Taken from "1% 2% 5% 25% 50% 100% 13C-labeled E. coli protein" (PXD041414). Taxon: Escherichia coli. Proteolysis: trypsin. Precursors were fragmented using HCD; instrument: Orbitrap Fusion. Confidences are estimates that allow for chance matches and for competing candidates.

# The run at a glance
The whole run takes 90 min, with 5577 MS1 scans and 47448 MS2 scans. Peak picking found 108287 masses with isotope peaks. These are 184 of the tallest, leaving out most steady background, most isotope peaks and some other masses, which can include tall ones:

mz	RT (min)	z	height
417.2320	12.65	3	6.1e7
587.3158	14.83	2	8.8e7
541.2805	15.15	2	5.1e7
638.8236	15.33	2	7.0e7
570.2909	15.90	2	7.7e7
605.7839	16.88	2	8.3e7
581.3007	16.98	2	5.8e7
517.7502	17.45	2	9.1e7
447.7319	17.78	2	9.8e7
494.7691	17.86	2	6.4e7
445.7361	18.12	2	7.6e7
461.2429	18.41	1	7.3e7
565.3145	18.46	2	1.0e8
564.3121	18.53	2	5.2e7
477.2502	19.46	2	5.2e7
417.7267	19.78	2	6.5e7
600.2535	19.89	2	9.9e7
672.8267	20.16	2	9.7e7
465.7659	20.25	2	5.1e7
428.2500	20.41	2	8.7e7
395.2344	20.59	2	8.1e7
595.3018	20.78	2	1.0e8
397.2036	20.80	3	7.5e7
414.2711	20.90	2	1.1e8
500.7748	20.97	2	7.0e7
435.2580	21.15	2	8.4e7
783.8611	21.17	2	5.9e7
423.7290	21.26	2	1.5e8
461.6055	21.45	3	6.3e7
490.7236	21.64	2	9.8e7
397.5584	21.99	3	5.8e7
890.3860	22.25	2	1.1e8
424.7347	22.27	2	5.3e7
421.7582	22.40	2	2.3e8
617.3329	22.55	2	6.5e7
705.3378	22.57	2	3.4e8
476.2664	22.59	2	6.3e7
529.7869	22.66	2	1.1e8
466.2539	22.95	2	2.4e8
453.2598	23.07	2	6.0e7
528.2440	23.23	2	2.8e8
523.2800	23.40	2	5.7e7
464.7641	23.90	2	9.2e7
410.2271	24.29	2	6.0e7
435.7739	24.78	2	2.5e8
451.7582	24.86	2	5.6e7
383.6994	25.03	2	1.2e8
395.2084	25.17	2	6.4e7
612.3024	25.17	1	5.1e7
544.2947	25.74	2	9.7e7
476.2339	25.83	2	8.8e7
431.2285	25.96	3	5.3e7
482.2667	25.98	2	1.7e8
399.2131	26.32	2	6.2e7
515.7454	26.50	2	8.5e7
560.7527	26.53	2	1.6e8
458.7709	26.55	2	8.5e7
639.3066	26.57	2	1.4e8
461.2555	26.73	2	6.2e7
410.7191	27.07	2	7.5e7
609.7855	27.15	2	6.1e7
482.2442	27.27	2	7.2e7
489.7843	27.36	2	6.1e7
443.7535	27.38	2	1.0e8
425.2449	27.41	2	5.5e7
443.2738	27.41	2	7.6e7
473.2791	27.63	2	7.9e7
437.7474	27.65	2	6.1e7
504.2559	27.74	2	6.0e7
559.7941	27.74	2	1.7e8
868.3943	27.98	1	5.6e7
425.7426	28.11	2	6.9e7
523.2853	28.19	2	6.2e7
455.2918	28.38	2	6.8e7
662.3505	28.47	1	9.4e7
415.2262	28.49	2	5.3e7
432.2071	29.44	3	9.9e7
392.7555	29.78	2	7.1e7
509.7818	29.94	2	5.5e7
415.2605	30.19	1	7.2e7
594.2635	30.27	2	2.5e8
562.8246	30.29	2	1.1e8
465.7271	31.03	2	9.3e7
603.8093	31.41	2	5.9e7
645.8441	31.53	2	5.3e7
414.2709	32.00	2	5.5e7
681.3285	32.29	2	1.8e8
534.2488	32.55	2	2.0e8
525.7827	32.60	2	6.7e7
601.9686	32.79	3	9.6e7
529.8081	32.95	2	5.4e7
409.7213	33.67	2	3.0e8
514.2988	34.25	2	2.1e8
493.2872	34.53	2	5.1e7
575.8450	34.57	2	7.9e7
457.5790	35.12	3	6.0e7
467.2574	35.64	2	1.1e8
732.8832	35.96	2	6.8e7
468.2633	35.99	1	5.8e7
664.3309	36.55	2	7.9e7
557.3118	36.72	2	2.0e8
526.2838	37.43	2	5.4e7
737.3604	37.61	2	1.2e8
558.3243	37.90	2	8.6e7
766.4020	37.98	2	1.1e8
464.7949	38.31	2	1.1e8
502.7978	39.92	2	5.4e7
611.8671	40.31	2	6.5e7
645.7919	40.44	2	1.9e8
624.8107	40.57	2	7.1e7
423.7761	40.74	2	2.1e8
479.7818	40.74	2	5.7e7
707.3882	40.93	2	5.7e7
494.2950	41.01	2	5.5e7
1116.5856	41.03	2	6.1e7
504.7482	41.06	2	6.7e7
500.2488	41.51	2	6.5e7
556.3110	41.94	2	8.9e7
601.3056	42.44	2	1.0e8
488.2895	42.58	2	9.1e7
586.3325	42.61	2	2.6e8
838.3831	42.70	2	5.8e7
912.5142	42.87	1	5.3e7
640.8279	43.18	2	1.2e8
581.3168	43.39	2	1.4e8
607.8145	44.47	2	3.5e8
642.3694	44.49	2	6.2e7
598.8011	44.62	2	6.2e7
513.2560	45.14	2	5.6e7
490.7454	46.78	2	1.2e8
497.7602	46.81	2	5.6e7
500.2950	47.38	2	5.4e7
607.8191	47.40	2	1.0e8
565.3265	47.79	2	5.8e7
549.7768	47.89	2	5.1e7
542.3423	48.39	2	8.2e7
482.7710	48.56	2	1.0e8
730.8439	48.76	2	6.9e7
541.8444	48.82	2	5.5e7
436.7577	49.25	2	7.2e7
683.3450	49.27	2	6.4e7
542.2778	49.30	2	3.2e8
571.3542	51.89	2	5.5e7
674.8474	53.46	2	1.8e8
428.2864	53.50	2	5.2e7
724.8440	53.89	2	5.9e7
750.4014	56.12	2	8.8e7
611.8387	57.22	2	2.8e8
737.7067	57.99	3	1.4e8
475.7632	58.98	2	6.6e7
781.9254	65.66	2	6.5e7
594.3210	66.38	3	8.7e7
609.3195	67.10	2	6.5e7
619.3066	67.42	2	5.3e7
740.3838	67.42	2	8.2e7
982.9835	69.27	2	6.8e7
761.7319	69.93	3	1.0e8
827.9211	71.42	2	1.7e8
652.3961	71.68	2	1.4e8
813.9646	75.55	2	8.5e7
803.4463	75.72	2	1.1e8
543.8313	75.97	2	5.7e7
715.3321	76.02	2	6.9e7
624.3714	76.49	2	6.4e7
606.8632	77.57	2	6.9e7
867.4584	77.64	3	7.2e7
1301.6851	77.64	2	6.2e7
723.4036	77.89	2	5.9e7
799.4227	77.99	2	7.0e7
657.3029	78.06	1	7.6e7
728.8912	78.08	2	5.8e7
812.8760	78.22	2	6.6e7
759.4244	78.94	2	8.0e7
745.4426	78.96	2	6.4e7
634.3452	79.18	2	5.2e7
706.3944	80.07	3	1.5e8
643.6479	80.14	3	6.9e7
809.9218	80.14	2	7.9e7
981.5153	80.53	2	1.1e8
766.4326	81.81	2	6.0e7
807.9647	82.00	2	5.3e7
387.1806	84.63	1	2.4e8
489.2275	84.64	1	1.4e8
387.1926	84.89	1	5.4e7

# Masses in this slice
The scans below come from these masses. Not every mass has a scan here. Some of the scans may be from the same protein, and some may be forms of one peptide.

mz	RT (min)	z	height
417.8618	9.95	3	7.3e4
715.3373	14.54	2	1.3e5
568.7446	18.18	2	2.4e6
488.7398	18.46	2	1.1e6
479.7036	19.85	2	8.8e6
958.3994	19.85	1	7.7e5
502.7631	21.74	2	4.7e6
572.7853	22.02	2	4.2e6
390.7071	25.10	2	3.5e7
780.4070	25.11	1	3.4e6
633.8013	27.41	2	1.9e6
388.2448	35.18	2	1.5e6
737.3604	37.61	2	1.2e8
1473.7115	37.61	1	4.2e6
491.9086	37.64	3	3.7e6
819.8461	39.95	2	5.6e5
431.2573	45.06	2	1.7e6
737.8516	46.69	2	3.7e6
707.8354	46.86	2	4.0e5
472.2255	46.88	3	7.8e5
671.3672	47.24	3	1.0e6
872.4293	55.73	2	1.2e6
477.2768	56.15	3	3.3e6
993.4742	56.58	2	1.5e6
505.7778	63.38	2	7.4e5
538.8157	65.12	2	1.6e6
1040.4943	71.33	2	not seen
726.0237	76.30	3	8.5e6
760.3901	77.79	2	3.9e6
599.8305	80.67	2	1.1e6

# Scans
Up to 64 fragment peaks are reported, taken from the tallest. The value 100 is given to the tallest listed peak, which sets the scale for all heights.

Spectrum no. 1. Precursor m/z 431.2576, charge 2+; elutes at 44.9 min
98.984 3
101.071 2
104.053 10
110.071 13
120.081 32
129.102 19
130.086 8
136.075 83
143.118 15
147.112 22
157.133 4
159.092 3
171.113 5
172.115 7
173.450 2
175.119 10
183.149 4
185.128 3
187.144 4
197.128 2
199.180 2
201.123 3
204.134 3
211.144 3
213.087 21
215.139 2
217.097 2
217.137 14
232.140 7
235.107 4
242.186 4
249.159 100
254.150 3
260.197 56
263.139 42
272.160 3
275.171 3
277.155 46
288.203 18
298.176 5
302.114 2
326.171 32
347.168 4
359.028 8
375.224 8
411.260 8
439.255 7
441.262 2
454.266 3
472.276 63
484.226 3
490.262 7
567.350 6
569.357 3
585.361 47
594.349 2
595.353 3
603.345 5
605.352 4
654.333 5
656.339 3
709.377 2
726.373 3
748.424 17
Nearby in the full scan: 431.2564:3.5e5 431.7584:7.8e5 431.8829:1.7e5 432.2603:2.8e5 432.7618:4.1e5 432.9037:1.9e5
Ranking: {"LYLPDIK": "very strong"}
From: DNA polymerase I (polA, P00582)
Fragment assignments: a2 = 249.159 | imm Y = 136.075 | y4 = 472.276 | y2 = 260.197 | y5 = 585.361 | b2 = 277.155 | int. LPD = 326.171 | y1 = 147.112 | int. PD = 213.087 | y1-H2O = 129.102 | y6 = 748.424 | y1-NH3 = 130.086 | y3 = 375.224 | int. LPDI = 439.255 | y5-H2O = 567.350 | y2-H2O = 242.186 | int. LP-CO = 183.149 | y4-H2O = 454.266 | int. LP = 211.144

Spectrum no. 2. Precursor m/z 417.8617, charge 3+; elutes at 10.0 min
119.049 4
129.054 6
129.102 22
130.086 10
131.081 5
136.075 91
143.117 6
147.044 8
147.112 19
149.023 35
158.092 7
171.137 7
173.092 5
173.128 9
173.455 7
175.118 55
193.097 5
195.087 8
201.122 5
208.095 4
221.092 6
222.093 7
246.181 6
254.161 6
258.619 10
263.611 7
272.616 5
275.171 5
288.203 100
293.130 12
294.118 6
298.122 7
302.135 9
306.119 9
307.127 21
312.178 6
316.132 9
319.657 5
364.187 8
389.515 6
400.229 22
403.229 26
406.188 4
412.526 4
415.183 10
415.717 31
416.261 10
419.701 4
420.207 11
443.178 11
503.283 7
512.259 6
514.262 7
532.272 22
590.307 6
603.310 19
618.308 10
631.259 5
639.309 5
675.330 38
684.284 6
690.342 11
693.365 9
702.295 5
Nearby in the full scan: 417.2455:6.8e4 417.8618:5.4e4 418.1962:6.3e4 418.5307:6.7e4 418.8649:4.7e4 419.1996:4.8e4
Ranking: {"EGHHTSAEDLR": "very strong"}
From: 2-dehydropantoate 2-reductase (panE, Q8XE72)
Fragment assignments: y2 = 288.203 | y1 = 175.118 | y3 = 403.229 | y4 = 532.272 | y5 = 603.310 | b4-H2O = 443.178 | y6 = 690.342 | b6-H2O^2 = 316.132 | b3-H2O = 306.119 | y4-H2O = 514.262 | y1-NH3 = 158.092 | b4-H2O^2 = 222.093 | b5-H2O^2 = 272.616 | b7-H2O = 702.295 | b6-H2O = 631.259

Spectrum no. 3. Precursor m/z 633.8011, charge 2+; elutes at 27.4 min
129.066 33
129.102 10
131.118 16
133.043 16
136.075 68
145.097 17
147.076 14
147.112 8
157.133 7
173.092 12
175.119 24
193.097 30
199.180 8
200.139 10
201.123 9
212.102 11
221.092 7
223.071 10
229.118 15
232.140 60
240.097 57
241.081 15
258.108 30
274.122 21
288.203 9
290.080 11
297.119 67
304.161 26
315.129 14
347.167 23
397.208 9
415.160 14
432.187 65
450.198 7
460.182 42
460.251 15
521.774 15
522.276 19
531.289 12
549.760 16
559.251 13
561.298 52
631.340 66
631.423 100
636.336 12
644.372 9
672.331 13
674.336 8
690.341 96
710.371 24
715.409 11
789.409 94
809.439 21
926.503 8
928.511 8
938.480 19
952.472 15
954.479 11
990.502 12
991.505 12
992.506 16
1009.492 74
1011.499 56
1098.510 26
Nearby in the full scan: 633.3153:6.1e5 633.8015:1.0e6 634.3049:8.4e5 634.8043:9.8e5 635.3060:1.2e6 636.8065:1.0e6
Ranking: {"EQGYVETLDGR": "very strong"}
From: DNA polymerase I (polA, P00582)
Fragment assignments: y6 = 690.341 | y7 = 789.409 | y9 = 1009.492 | imm Y = 136.075 | b3-H2O = 297.119 | y2 = 232.140 | b2-H2O = 240.097 | y5 = 561.298 | b4-H2O = 460.182 | int. GY-CO = 193.097 | b2 = 258.108 | y1 = 175.119 | y3 = 347.167 | y8 = 952.472 | int. VE = 229.118 | y4 = 460.251 | b2-NH3 = 241.081 | b3 = 315.129 | y6-H2O = 672.331 | b5-H2O = 559.251 | int. VE-CO = 201.123 | int. GY = 221.092

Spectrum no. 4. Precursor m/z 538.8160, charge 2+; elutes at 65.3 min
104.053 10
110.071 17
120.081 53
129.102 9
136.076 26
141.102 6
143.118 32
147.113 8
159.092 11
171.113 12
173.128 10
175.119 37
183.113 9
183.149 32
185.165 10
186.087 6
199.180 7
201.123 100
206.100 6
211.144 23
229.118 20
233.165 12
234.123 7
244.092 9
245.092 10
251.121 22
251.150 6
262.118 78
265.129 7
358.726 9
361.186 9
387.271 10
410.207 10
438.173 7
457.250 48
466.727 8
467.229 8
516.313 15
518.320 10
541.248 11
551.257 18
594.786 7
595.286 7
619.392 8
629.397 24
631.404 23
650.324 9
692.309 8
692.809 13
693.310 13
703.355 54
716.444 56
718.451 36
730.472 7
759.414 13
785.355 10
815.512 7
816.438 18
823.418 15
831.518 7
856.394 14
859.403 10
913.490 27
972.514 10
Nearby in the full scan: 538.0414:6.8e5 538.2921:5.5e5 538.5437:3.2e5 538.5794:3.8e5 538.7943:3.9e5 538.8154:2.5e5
Ranking: {"FNVPFVVVR": "strong"}
From: 5'-methylthioadenosine/S-adenosylhomocysteine nucleosidase (mtnN, P0AF14)
Fragment assignments: b2 = 262.118 | y6 = 716.444 | imm F = 120.081 | y1 = 175.119 | b2-NH3 = 245.092 | y6^2 = 358.726 | b3 = 361.186 | y5 = 619.392 | a2 = 234.123 | y7 = 815.512

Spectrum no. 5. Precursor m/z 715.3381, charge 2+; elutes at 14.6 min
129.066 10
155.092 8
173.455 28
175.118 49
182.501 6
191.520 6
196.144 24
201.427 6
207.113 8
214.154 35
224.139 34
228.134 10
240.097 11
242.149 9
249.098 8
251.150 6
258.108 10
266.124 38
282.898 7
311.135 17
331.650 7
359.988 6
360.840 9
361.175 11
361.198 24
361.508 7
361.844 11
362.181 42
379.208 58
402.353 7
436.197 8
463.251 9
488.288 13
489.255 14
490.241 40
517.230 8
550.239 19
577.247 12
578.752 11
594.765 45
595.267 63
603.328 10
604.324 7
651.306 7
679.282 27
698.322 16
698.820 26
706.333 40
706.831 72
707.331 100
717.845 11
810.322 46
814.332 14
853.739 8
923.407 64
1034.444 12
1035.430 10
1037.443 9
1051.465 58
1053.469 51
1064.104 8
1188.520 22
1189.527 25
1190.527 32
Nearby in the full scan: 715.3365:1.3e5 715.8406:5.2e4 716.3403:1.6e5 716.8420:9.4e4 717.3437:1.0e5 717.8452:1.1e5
Ranking: {"QIHQLMENC(cam)TR": "very strong"}
From: DNA polymerase I (polA, P00582)
Fragment assignments: y7 = 923.407 | y9^2+i = 595.267 | b3 = 379.208 | y8 = 1051.465 | y1 = 175.118 | y6 = 810.322 | y9^2 = 594.765 | b3-NH3 = 362.181 | b4-NH3 = 490.241 | p-H2O^2 = 706.333 | int. HQ = 266.124 | a2 = 214.154 | b2-H2O = 224.139 | y9+2i = 1190.527 | y5 = 679.282 | y9+i = 1189.527 | b3-H2O = 361.198 | y9 = 1188.520 | y4 = 550.239 | b4-H2O = 489.255 | y8-NH3 = 1034.444 | b5-NH3 = 603.328 | b2 = 242.149 | y3 = 436.197 | y8-H2O^2 = 517.230 | y10^2 = 651.306 | int. IH = 251.150

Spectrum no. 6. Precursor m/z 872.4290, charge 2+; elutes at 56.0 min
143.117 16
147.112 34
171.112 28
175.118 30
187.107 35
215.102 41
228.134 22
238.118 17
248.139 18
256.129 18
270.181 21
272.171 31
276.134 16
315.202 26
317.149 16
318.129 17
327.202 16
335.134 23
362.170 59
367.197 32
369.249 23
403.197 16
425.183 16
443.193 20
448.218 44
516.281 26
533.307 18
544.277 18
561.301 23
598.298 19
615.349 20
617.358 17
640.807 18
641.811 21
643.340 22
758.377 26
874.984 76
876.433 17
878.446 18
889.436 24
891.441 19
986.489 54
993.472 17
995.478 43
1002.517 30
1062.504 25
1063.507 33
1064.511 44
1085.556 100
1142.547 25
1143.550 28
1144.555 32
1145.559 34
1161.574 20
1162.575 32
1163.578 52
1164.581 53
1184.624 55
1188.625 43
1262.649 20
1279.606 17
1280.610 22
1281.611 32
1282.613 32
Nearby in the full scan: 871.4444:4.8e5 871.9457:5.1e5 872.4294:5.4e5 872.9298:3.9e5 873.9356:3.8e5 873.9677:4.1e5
Ranking: unknown

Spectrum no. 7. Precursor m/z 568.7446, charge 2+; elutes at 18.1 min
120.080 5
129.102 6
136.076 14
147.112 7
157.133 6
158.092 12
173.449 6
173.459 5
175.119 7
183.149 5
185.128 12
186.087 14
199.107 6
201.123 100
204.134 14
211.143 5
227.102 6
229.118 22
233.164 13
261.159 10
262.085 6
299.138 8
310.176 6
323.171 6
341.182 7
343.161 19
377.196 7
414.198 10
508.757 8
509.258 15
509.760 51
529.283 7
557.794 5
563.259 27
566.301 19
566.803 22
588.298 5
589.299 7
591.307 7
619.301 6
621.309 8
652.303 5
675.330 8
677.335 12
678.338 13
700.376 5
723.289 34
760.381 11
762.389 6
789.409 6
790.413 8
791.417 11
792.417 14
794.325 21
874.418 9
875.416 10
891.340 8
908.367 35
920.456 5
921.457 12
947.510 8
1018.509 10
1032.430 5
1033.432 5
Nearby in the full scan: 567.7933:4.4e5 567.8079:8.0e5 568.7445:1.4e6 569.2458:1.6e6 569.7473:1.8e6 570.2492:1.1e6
Ranking: {"DINAC(cam)GEMAR": "very strong"}
From: 3-isopropylmalate dehydratase large subunit (leuC, Q8XA00)
Fragment assignments: a2 = 201.123 | y8 = 908.367 | y6 = 723.289 | y5 = 563.259 | b2 = 229.118 | y7 = 794.325 | b3 = 343.161 | y1-NH3 = 158.092 | b4 = 414.198 | b8 = 891.340 | y3 = 377.196 | y1 = 175.119

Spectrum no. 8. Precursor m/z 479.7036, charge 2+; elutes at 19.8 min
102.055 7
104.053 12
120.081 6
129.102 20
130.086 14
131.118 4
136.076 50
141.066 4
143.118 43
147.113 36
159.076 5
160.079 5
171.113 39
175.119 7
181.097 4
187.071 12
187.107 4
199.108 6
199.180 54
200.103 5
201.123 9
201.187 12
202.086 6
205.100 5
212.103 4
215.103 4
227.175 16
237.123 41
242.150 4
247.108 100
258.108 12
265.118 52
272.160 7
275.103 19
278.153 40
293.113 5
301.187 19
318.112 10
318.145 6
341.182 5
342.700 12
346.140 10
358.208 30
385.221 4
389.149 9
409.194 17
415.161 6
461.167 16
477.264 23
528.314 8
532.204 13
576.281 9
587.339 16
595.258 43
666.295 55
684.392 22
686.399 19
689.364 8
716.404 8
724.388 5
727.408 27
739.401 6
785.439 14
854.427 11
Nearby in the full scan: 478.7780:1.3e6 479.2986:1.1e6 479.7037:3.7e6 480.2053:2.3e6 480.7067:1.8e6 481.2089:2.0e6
Ranking: {"EYADAMMK": "very strong"}
From: Dipeptide-binding protein (dppA, P23847)
Fragment assignments: y6 = 666.295 | a2 = 265.118 | imm Y = 136.076 | y5 = 595.258 | y2 = 278.153 | y1 = 147.113 | y1-H2O = 129.102 | b2-H2O = 275.103 | y3 = 409.194 | b4-H2O = 461.167 | y1-NH3 = 130.086 | b5-H2O = 532.204 | imm M = 104.053 | int. ADA = 258.108 | b3-H2O = 346.140 | int. DAM = 318.112 | int. ADAM = 389.149 | a1 = 102.055 | b2 = 293.113

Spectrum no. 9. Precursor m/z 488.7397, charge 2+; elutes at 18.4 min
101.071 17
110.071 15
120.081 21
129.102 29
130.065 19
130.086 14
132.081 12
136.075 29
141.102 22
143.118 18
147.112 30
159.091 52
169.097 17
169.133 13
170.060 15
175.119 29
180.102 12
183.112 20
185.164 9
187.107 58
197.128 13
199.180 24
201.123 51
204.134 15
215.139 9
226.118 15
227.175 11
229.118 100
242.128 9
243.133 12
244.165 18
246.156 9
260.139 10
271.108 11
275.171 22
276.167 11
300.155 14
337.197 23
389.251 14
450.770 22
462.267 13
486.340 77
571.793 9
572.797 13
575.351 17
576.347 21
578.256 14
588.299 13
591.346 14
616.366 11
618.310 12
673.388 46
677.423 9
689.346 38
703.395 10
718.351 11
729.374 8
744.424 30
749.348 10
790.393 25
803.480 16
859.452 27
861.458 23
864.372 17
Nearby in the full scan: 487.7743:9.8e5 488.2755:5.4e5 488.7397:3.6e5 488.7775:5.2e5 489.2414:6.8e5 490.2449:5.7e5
Ranking: {"WTADVEAGK": "very strong"}
From: DNA polymerase I (polA, P00582)
Fragment assignments: y2-NH3 = 187.107 | imm W = 159.091 | y7 = 689.346 | y1 = 147.112 | y1-H2O = 129.102 | y8 = 790.393 | y3 = 275.171 | y2 = 204.134 | y1-NH3 = 130.086 | int. VEA = 300.155 | y6 = 618.310 | a2 = 260.139

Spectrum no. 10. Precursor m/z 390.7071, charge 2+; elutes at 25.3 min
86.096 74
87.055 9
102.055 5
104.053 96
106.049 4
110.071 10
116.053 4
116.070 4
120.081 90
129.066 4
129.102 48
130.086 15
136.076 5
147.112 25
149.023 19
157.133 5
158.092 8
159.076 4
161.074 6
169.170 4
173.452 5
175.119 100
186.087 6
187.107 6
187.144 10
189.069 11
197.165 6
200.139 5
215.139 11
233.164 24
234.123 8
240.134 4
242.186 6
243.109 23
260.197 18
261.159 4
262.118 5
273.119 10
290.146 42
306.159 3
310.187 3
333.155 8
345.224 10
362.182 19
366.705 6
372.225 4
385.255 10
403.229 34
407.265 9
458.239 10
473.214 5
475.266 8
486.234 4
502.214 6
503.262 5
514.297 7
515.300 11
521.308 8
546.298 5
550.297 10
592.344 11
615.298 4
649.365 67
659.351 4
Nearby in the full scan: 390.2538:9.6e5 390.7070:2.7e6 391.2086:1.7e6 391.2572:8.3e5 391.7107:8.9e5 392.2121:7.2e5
Ranking: {"MGANFLK": "very strong"}
From: Elongation factor G (fusA, P0A6N0)
Fragment assignments: imm M = 104.053 | imm F = 120.081 | imm L/I = 86.096 | y6 = 649.365 | y1-H2O = 129.102 | y1 = 147.112 | int. GAN = 243.109 | y2 = 260.197 | y1-NH3 = 130.086 | b2 = 189.069 | y5 = 592.344 | y3 = 407.265 | imm N = 87.055 | int. AN-CO = 158.092 | int. ANF = 333.155 | int. NF-CO = 234.123 | y4 = 521.308 | y2-H2O = 242.186 | int. AN = 186.087 | a2 = 161.074 | int. NF = 262.118 | y4^2 = 261.159 | int. GA = 129.066

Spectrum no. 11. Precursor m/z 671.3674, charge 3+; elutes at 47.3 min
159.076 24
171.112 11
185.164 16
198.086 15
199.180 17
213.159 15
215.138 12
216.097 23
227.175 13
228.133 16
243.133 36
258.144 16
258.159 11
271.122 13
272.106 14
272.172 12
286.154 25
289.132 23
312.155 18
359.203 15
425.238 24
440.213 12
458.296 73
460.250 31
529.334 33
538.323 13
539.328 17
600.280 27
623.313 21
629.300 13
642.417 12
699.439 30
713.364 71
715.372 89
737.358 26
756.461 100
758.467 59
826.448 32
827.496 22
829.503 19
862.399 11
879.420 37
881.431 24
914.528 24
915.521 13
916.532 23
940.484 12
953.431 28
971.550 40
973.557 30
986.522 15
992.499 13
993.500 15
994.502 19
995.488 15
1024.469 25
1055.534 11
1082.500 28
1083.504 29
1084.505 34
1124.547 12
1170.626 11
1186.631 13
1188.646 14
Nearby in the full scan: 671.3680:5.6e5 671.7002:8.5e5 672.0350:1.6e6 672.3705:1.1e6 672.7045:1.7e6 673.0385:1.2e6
Ranking: {"C(cam)KPDVIINTGSAGGLAPTLK": "very strong"}
From: 5'-methylthioadenosine/S-adenosylhomocysteine nucleosidase (mtnN, P0AF14)
Fragment assignments: y8 = 756.461 | y4 = 458.296 | b6 = 713.364 | y11 = 971.550 | y5 = 529.334 | b7 = 826.448 | y7 = 699.439 | b5 = 600.280 | int. PDVI = 425.238 | y10 = 914.528 | int. GSA = 216.097 | b2 = 289.132 | y9 = 827.496 | int. PDV = 312.155 | int. GGL = 228.133 | int. GSA-H2O = 198.086 | b2-NH3 = 272.106 | b2-H2O = 271.122 | int. PDVII = 538.323 | y13 = 1186.631 | y6 = 642.417 | b8 = 940.484

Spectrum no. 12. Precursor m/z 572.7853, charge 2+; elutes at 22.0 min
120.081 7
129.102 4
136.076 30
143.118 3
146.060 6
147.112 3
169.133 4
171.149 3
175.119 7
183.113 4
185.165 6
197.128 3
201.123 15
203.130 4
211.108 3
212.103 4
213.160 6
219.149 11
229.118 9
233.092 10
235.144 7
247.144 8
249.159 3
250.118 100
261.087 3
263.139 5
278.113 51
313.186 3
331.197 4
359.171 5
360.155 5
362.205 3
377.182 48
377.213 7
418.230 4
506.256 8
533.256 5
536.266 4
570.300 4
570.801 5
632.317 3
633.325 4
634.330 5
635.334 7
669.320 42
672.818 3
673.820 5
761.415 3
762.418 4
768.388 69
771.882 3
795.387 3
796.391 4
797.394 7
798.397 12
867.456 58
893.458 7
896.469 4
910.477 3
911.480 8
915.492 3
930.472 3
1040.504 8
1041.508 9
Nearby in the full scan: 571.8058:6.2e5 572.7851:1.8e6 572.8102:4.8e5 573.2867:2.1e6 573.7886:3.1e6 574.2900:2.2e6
Ranking: {"NYVVYETTR": "very strong"}
From: Cell division protein DamX (damX, Q8X826)
Fragment assignments: a2 = 250.118 | y6 = 768.388 | y7 = 867.456 | b2 = 278.113 | b3 = 377.182 | y5 = 669.320 | imm Y = 136.076 | y4 = 506.256 | y3 = 377.213 | y1 = 175.119 | int. YV-CO = 235.144 | b3-NH3 = 360.155 | int. YV = 263.139 | b3-H2O = 359.171 | int. YVV = 362.205 | b2-NH3 = 261.087

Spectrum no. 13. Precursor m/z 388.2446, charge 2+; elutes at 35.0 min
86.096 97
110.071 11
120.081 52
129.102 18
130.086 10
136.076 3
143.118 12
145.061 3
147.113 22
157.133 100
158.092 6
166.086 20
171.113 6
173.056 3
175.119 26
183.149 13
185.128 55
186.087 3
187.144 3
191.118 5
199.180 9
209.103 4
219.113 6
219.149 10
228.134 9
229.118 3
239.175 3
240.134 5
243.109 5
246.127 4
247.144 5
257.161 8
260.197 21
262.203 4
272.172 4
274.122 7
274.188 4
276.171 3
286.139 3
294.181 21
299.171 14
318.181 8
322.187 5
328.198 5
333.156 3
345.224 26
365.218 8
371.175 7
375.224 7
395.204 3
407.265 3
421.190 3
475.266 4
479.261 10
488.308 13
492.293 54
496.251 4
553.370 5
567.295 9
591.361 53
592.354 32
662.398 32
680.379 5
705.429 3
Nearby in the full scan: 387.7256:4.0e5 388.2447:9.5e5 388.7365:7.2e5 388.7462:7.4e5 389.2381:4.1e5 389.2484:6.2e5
Ranking: {"LAVFAVR": "very strong"}
From: Quinone-dependent D-lactate dehydrogenase (dld, P06149)
Fragment assignments: a2 = 157.133 | imm L/I = 86.096 | b2 = 185.128 | y4 = 492.293 | y5 = 591.361 | imm F = 120.081 | y6 = 662.398 | y1 = 175.119 | y3 = 345.224 | int. AV-CO = 143.118 | int. VF-CO = 219.149 | y2-NH3 = 257.161 | int. AVF = 318.181 | int. FA = 219.113 | int. AV = 171.113 | y1-NH3 = 158.092 | y3-NH3 = 328.198 | int. FA-CO = 191.118 | int. VF = 247.144 | y4-NH3 = 475.266 | y2 = 274.188

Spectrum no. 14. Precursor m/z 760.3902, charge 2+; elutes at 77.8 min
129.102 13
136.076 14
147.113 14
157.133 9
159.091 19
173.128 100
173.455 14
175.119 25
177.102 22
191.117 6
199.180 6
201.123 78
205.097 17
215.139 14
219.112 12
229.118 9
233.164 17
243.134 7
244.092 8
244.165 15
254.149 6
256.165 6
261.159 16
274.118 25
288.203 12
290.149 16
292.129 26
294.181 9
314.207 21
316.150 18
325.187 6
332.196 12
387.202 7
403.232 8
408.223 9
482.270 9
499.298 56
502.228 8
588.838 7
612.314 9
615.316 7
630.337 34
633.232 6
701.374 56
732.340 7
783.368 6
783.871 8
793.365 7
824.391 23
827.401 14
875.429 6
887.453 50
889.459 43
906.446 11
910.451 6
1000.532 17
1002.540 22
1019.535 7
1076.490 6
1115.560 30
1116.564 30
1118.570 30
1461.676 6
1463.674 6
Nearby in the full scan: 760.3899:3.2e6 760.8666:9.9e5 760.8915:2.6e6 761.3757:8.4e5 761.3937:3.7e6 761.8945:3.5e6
Ranking: {"GFSIDLWAMPVQR": "very strong"}
From: Dipeptide-binding protein (dppA, P23847)
Fragment assignments: y4 = 499.298 | y6 = 701.374 | y7 = 887.453 | y5 = 630.337 | y9+i = 1116.564 | y9 = 1115.560 | b3 = 292.129 | y1 = 175.119 | b3-H2O = 274.118 | a2 = 177.102 | imm W = 159.091 | int. SID = 316.150 | b2 = 205.097 | y8 = 1000.532 | y4-NH3 = 482.270 | b5-H2O = 502.228 | b6-H2O = 615.316 | b4-H2O = 387.202 | int. PVQ = 325.187

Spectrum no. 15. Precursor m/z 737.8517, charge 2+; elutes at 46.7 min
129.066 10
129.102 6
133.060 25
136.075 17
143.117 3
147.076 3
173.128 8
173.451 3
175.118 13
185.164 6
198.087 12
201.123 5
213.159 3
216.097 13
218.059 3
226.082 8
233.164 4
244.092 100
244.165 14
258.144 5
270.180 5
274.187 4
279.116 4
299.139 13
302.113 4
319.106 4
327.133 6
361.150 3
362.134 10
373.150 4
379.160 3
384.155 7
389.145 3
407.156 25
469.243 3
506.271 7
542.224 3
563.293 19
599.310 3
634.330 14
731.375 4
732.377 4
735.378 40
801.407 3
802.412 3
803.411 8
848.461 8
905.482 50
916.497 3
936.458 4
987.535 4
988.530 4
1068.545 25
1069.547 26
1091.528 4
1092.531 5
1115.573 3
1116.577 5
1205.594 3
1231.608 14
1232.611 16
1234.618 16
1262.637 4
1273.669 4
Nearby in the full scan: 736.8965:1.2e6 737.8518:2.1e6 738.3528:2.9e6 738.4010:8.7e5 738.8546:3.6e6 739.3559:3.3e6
Ranking: {"N(deam)QYYGITAGPAYR": "moderate", "NQ(deam)YYGITAGPAYR": "very weak"}
The site of the modification is ambiguous.
From: Outer membrane protein X (ompX, P0A919)
Fragment assignments (first sequence): b2 = 244.092 | y9 = 905.482 | y7 = 735.378 | y10+i = 1069.547 | b3 = 407.156 | y10 = 1068.545 | y5 = 563.293 | imm Y = 136.075 | y11+i = 1232.611 | y6 = 634.330 | y11 = 1231.608 | int. YY-CO = 299.139 | y1 = 175.118 | a2 = 216.097 | int. AG = 129.066 | y8 = 848.461 | b2-H2O = 226.082 | int. YYG = 384.155 | y4 = 506.271 | int. YY = 327.133 | a3 = 379.160 | b3-H2O = 389.145

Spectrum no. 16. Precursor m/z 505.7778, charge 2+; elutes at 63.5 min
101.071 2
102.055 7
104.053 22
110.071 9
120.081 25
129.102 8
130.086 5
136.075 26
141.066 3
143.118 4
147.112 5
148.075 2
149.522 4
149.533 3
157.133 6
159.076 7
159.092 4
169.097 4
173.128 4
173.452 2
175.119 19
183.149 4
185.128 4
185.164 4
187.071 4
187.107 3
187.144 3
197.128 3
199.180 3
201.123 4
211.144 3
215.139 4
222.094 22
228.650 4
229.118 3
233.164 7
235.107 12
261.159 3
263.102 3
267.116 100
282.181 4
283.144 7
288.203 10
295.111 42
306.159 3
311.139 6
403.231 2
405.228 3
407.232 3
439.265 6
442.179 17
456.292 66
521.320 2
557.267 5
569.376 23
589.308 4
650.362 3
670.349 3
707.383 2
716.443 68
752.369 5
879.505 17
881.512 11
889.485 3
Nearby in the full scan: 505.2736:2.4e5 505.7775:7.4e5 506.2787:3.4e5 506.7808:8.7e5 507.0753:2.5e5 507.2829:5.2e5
Ranking: {"MYFLPAIR": "very strong"}
From: Uncharacterized N-acetyltransferase YjgM (yjgM, P39337)
Fragment assignments: a2 = 267.116 | y6 = 716.443 | y4 = 456.292 | b2 = 295.111 | imm Y = 136.075 | imm F = 120.081 | y5 = 569.376 | imm M = 104.053 | y1 = 175.119 | b3 = 442.179 | y7 = 879.505 | y2 = 288.203 | int. FL-CO = 233.164 | int. YF-CO = 283.144 | int. YF = 311.139 | int. AI-CO = 157.133 | y4-NH3 = 439.265 | int. PA = 169.097 | int. AI = 185.128 | y4^2 = 228.650 | int. LPA = 282.181 | int. LP-CO = 183.149 | int. LP = 211.144 | int. FL = 261.159

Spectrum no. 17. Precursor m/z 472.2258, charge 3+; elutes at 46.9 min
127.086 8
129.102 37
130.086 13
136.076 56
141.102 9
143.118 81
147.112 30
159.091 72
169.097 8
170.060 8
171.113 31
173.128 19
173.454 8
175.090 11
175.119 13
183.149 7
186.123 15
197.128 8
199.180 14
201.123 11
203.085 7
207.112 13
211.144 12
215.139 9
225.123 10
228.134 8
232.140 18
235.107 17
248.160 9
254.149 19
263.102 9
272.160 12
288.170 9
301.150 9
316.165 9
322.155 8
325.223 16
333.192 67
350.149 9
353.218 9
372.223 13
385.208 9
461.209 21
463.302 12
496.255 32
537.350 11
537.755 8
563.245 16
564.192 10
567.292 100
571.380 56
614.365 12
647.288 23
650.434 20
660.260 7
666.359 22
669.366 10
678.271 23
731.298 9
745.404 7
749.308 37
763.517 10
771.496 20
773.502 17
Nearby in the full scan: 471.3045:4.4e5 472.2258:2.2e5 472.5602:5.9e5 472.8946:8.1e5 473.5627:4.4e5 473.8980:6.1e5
Ranking: {"GKDFDDAVAYWK": "very strong"}
From: 3-isopropylmalate dehydratase large subunit (leuC, Q8XA00)
Fragment assignments: y4 = 567.292 | int. AV-CO = 143.118 | imm W = 159.091 | y2 = 333.192 | imm Y = 136.076 | y1-H2O = 129.102 | b7 = 749.308 | y3 = 496.255 | int. AV = 171.113 | y1 = 147.112 | b6 = 678.271 | y5 = 666.359 | int. AY = 235.107 | b5 = 563.245 | b2 = 186.123 | y1-NH3 = 130.086 | int. AY-CO = 207.112 | y2-NH3 = 316.165 | int. DF = 263.102 | int. YW = 350.149 | b7-H2O = 731.298 | b3 = 301.150 | int. YW-CO = 322.155 | b2-NH3 = 169.097 | b6-H2O = 660.260

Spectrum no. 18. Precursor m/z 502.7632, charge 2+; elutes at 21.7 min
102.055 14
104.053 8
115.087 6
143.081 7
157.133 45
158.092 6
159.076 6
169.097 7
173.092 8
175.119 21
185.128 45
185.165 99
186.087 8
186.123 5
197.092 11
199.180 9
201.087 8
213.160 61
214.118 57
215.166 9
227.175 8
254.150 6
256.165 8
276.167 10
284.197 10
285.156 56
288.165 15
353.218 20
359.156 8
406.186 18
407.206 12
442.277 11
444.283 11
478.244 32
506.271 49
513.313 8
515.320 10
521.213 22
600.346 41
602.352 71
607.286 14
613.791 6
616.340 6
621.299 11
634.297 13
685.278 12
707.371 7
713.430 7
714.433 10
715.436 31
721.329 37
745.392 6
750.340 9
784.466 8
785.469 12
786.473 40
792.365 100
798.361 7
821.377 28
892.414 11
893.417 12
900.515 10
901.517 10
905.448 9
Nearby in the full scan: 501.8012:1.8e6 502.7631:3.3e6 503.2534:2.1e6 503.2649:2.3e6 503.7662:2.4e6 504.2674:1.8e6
Ranking: {"VLASLDAC(cam)R": "very strong"}
From: Adenosine deaminase (add, Q8X661)
Fragment assignments: y7 = 792.365 | a2 = 185.165 | b2 = 213.160 | y6 = 721.329 | y4 = 521.213 | y1 = 175.119 | b4-H2O = 353.218 | y3 = 406.186 | y5 = 634.297 | b3 = 284.197 | y8 = 905.448 | y1-NH3 = 158.092

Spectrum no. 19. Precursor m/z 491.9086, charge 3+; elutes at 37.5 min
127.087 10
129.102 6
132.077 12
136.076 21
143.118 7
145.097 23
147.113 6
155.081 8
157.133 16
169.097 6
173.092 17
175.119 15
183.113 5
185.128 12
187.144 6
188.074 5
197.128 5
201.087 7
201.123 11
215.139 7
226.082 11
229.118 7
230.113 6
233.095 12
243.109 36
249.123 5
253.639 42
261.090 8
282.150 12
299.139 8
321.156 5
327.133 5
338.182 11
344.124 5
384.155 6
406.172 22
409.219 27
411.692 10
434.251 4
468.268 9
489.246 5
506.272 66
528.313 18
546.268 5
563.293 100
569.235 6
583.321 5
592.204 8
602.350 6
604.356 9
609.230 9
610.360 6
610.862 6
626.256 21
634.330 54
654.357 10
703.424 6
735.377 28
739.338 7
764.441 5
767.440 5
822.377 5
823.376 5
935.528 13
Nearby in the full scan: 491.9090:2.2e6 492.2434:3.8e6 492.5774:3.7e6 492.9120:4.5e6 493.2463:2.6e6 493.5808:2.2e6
Ranking: {"NQYYGITAGPAYR": "very strong"}
From: Outer membrane protein X (ompX, P0A919)
Fragment assignments: y5 = 563.293 | y4 = 506.272 | y6 = 634.330 | y4^2 = 253.639 | b2 = 243.109 | y7 = 735.377 | y3 = 409.219 | int. TA-CO = 145.097 | b3 = 406.172 | imm Y = 136.076 | b5 = 626.256 | int. TA = 173.092 | y1 = 175.119 | y5^2 = 282.150 | y2 = 338.182 | b2-NH3 = 226.082 | int. GP-CO = 127.087 | b5-NH3 = 609.230 | int. YY-CO = 299.139 | int. GP = 155.081 | int. IT = 215.139 | b6 = 739.338 | int. YYG = 384.155 | int. PA = 169.097 | int. IT-CO = 187.144 | b4 = 569.235 | int. TAG = 230.113 | y5-NH3 = 546.268 | b7-H2O+i = 823.376 | y4-NH3 = 489.246 | y2-NH3 = 321.156 | b7-H2O = 822.377 | int. YY = 327.133 | int. IT-H2O = 197.128

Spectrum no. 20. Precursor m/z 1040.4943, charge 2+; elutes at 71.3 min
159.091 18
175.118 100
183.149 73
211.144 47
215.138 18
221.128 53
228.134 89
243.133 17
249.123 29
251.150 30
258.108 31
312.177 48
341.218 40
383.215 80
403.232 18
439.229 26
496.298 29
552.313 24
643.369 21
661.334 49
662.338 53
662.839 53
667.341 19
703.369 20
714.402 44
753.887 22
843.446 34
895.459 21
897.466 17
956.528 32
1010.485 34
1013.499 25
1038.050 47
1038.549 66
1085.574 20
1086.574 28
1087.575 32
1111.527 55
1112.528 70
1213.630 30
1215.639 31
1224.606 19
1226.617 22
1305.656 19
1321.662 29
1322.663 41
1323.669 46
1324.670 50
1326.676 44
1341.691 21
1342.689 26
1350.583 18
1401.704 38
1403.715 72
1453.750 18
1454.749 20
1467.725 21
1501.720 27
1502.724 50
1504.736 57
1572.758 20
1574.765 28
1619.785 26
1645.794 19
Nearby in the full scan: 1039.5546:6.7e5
Ranking: {"TFGEAAC(cam)QQELEAFLAHR at M+2": "very strong"}
From: Adenosine deaminase (add, Q8X661)
Fragment assignments: y1 = 175.118 | y3 = 383.215 | a2 = 221.128 | y11-NH3^2 = 662.839 | y11-H2O^2 = 662.338 | y12+i = 1502.724 | y11-NH3 = 1324.670 | y2 = 312.177 | y11-H2O = 1323.669 | y6 = 714.402 | y7 = 843.446 | y9+2i = 1087.575 | y8 = 956.528 | int. GEA = 258.108 | y10 = 1213.630 | b2 = 249.123 | y4 = 496.298 | y9+i = 1086.574 | y12 = 1501.720 | y11+i = 1342.689 | y11 = 1341.691 | y5 = 643.369 | y13 = 1572.758 | y9 = 1085.574 | int. AFLA = 403.232

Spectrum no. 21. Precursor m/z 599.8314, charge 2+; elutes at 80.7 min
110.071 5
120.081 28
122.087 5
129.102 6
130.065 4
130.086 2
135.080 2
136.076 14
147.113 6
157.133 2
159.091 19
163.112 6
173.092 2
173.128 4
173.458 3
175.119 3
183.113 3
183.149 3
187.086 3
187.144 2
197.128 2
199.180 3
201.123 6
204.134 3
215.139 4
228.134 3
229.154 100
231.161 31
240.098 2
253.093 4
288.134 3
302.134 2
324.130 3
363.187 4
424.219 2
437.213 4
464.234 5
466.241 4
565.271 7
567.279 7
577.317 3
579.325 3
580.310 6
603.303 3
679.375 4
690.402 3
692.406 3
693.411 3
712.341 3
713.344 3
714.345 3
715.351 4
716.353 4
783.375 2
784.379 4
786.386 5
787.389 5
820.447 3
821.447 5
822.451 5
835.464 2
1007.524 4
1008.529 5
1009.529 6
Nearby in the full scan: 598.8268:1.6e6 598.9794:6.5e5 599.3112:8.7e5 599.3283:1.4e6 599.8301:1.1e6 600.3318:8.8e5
Ranking: {"SIYGVVGVGYGK": "strong"}
From: Outer membrane protein X (ompX, P0A919)
Fragment assignments: imm Y = 136.076 | y1 = 147.113 | y6 = 580.310 | b2 = 201.123 | y1-H2O = 129.102 | y7 = 679.375 | a2 = 173.128 | y2 = 204.134 | b2-H2O = 183.113 | y9 = 835.464 | y4 = 424.219 | y1-NH3 = 130.086

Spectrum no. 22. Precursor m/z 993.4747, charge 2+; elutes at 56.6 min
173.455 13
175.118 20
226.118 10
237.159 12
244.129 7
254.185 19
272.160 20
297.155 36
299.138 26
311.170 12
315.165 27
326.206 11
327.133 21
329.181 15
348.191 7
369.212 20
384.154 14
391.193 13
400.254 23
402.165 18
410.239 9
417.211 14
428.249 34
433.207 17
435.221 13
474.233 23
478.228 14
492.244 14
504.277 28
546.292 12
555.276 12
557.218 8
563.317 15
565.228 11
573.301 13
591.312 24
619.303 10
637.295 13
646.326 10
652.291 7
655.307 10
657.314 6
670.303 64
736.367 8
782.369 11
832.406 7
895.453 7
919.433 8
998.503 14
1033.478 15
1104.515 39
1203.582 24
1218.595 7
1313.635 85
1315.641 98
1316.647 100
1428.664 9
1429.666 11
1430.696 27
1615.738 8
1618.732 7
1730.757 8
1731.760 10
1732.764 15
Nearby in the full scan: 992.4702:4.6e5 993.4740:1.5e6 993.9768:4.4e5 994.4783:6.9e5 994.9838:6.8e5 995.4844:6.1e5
Ranking: {"LKEGEDPGYTLYDLSER at M+1": "very strong"}
From: Glutamate decarboxylase alpha (gadA, P58228)
Fragment assignments: y11 = 1313.635 | int. KEG-H2O = 297.155 | b4 = 428.249 | y4 = 504.277 | int. KEG = 315.165 | b11 = 1203.582 | a4 = 400.254 | y1 = 175.118 | y3 = 391.193 | int. GYTL = 435.221 | y12+i = 1429.666 | y6 = 782.369 | y5 = 619.303 | b4-H2O = 410.239 | y12 = 1428.664 | y7 = 895.453 | y11^2 = 657.314

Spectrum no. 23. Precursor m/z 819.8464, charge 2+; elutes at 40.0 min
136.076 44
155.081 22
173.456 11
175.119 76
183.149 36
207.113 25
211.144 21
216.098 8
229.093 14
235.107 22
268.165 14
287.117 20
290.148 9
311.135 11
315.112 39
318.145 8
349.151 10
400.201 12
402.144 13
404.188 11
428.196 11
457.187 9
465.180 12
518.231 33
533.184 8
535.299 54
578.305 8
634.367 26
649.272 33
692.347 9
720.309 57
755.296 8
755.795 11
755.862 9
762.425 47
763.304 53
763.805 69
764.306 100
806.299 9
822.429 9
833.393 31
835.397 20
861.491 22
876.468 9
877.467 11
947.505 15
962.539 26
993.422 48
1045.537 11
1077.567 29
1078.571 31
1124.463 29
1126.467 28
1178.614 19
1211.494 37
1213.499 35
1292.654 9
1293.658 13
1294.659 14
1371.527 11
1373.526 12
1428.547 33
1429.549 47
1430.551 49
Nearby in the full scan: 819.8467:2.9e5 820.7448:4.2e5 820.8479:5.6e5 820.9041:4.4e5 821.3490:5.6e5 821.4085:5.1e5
Ranking: {"LPGC(cam)SMC(cam)LAMNNDR": "very strong"}
From: 3-isopropylmalate dehydratase large subunit (leuC, Q8XA00)
Fragment assignments: y13^2+2i = 764.306 | y1 = 175.119 | y13^2+i = 763.805 | y6 = 720.309 | y13^2 = 763.304 | y12+2i = 1430.551 | y8 = 993.422 | y12+i = 1429.549 | int. PGC(cam) = 315.112 | y10 = 1211.494 | a2 = 183.149 | y5 = 649.272 | y4 = 518.231 | y12 = 1428.547 | y7 = 833.393 | y9 = 1124.463 | b2 = 211.144 | b3 = 268.165 | int. PGC(cam)S = 402.144 | a4 = 400.201 | b4 = 428.196 | y11 = 1371.527 | y3 = 404.188 | b7 = 806.299 | y2 = 290.148 | int. PGC(cam)SM = 533.184

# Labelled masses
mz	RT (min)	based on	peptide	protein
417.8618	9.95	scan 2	EGHHTSAEDLR	panE
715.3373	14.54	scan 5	QIHQLMENC(cam)TR	polA
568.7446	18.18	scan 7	DINAC(cam)GEMAR	leuC
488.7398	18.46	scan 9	WTADVEAGK	polA
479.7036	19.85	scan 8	EYADAMMK	dppA
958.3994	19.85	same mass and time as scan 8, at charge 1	EYADAMMK	dppA
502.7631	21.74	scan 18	VLASLDAC(cam)R	add
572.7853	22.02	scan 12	NYVVYETTR	damX
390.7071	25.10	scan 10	MGANFLK	fusA
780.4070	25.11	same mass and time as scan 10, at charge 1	MGANFLK	fusA
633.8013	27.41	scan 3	EQGYVETLDGR	polA
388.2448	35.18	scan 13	LAVFAVR	dld
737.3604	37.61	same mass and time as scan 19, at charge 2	NQYYGITAGPAYR	ompX
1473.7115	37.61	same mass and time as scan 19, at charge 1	NQYYGITAGPAYR	ompX
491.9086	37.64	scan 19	NQYYGITAGPAYR	ompX
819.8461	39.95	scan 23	LPGC(cam)SMC(cam)LAMNNDR	leuC
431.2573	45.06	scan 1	LYLPDIK	polA
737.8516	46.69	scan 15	N(deam)QYYGITAGPAYR (site uncertain)	ompX
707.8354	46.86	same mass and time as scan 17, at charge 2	GKDFDDAVAYWK	leuC
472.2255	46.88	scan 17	GKDFDDAVAYWK	leuC
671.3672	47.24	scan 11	C(cam)KPDVIINTGSAGGLAPTLK	mtnN
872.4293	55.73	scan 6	unknown	-
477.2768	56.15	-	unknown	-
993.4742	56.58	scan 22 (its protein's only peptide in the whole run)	LKEGEDPGYTLYDLSER at M+1	gadA (rests on one peptide)
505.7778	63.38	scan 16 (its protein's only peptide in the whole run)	MYFLPAIR	yjgM (rests on one peptide)
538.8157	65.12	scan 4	FNVPFVVVR	mtnN
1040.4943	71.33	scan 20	TFGEAAC(cam)QQELEAFLAHR at M+2	add
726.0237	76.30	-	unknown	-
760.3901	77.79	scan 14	GFSIDLWAMPVQR	dppA
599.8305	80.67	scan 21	SIYGVVGVGYGK	ompX

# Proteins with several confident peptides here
- Scans 1, 3, 5 and 9: 4 peptides of DNA polymerase I (polA, P00582). These scans cover residues 287-295, 811-821, 823-829 and 899-909 of its 928 residues.
- Scans 4 and 11: 2 peptides of 5'-methylthioadenosine/S-adenosylhomocysteine nucleosidase (mtnN, P0AF14). These scans cover residues 66-85 and 185-193 of its 232 residues.
- Scans 7, 17 and 23: 3 peptides of 3-isopropylmalate dehydratase large subunit (leuC, Q8XA00). These scans cover residues 71-80, 252-263 and 404-417 of its 466 residues.
- Scans 8 and 14: 2 peptides of Dipeptide-binding protein (dppA, P23847). These scans cover residues 189-196 and 371-383 of its 535 residues.
- Scans 15, 19 and 21: 2 peptides of Outer membrane protein X (ompX, P0A919). These scans cover residues 83-95 and 101-112 of its 171 residues.
- Scans 18 and 20: 2 peptides of Adenosine deaminase (add, Q8X661). These scans cover residues 69-77 and 143-160 of its 333 residues.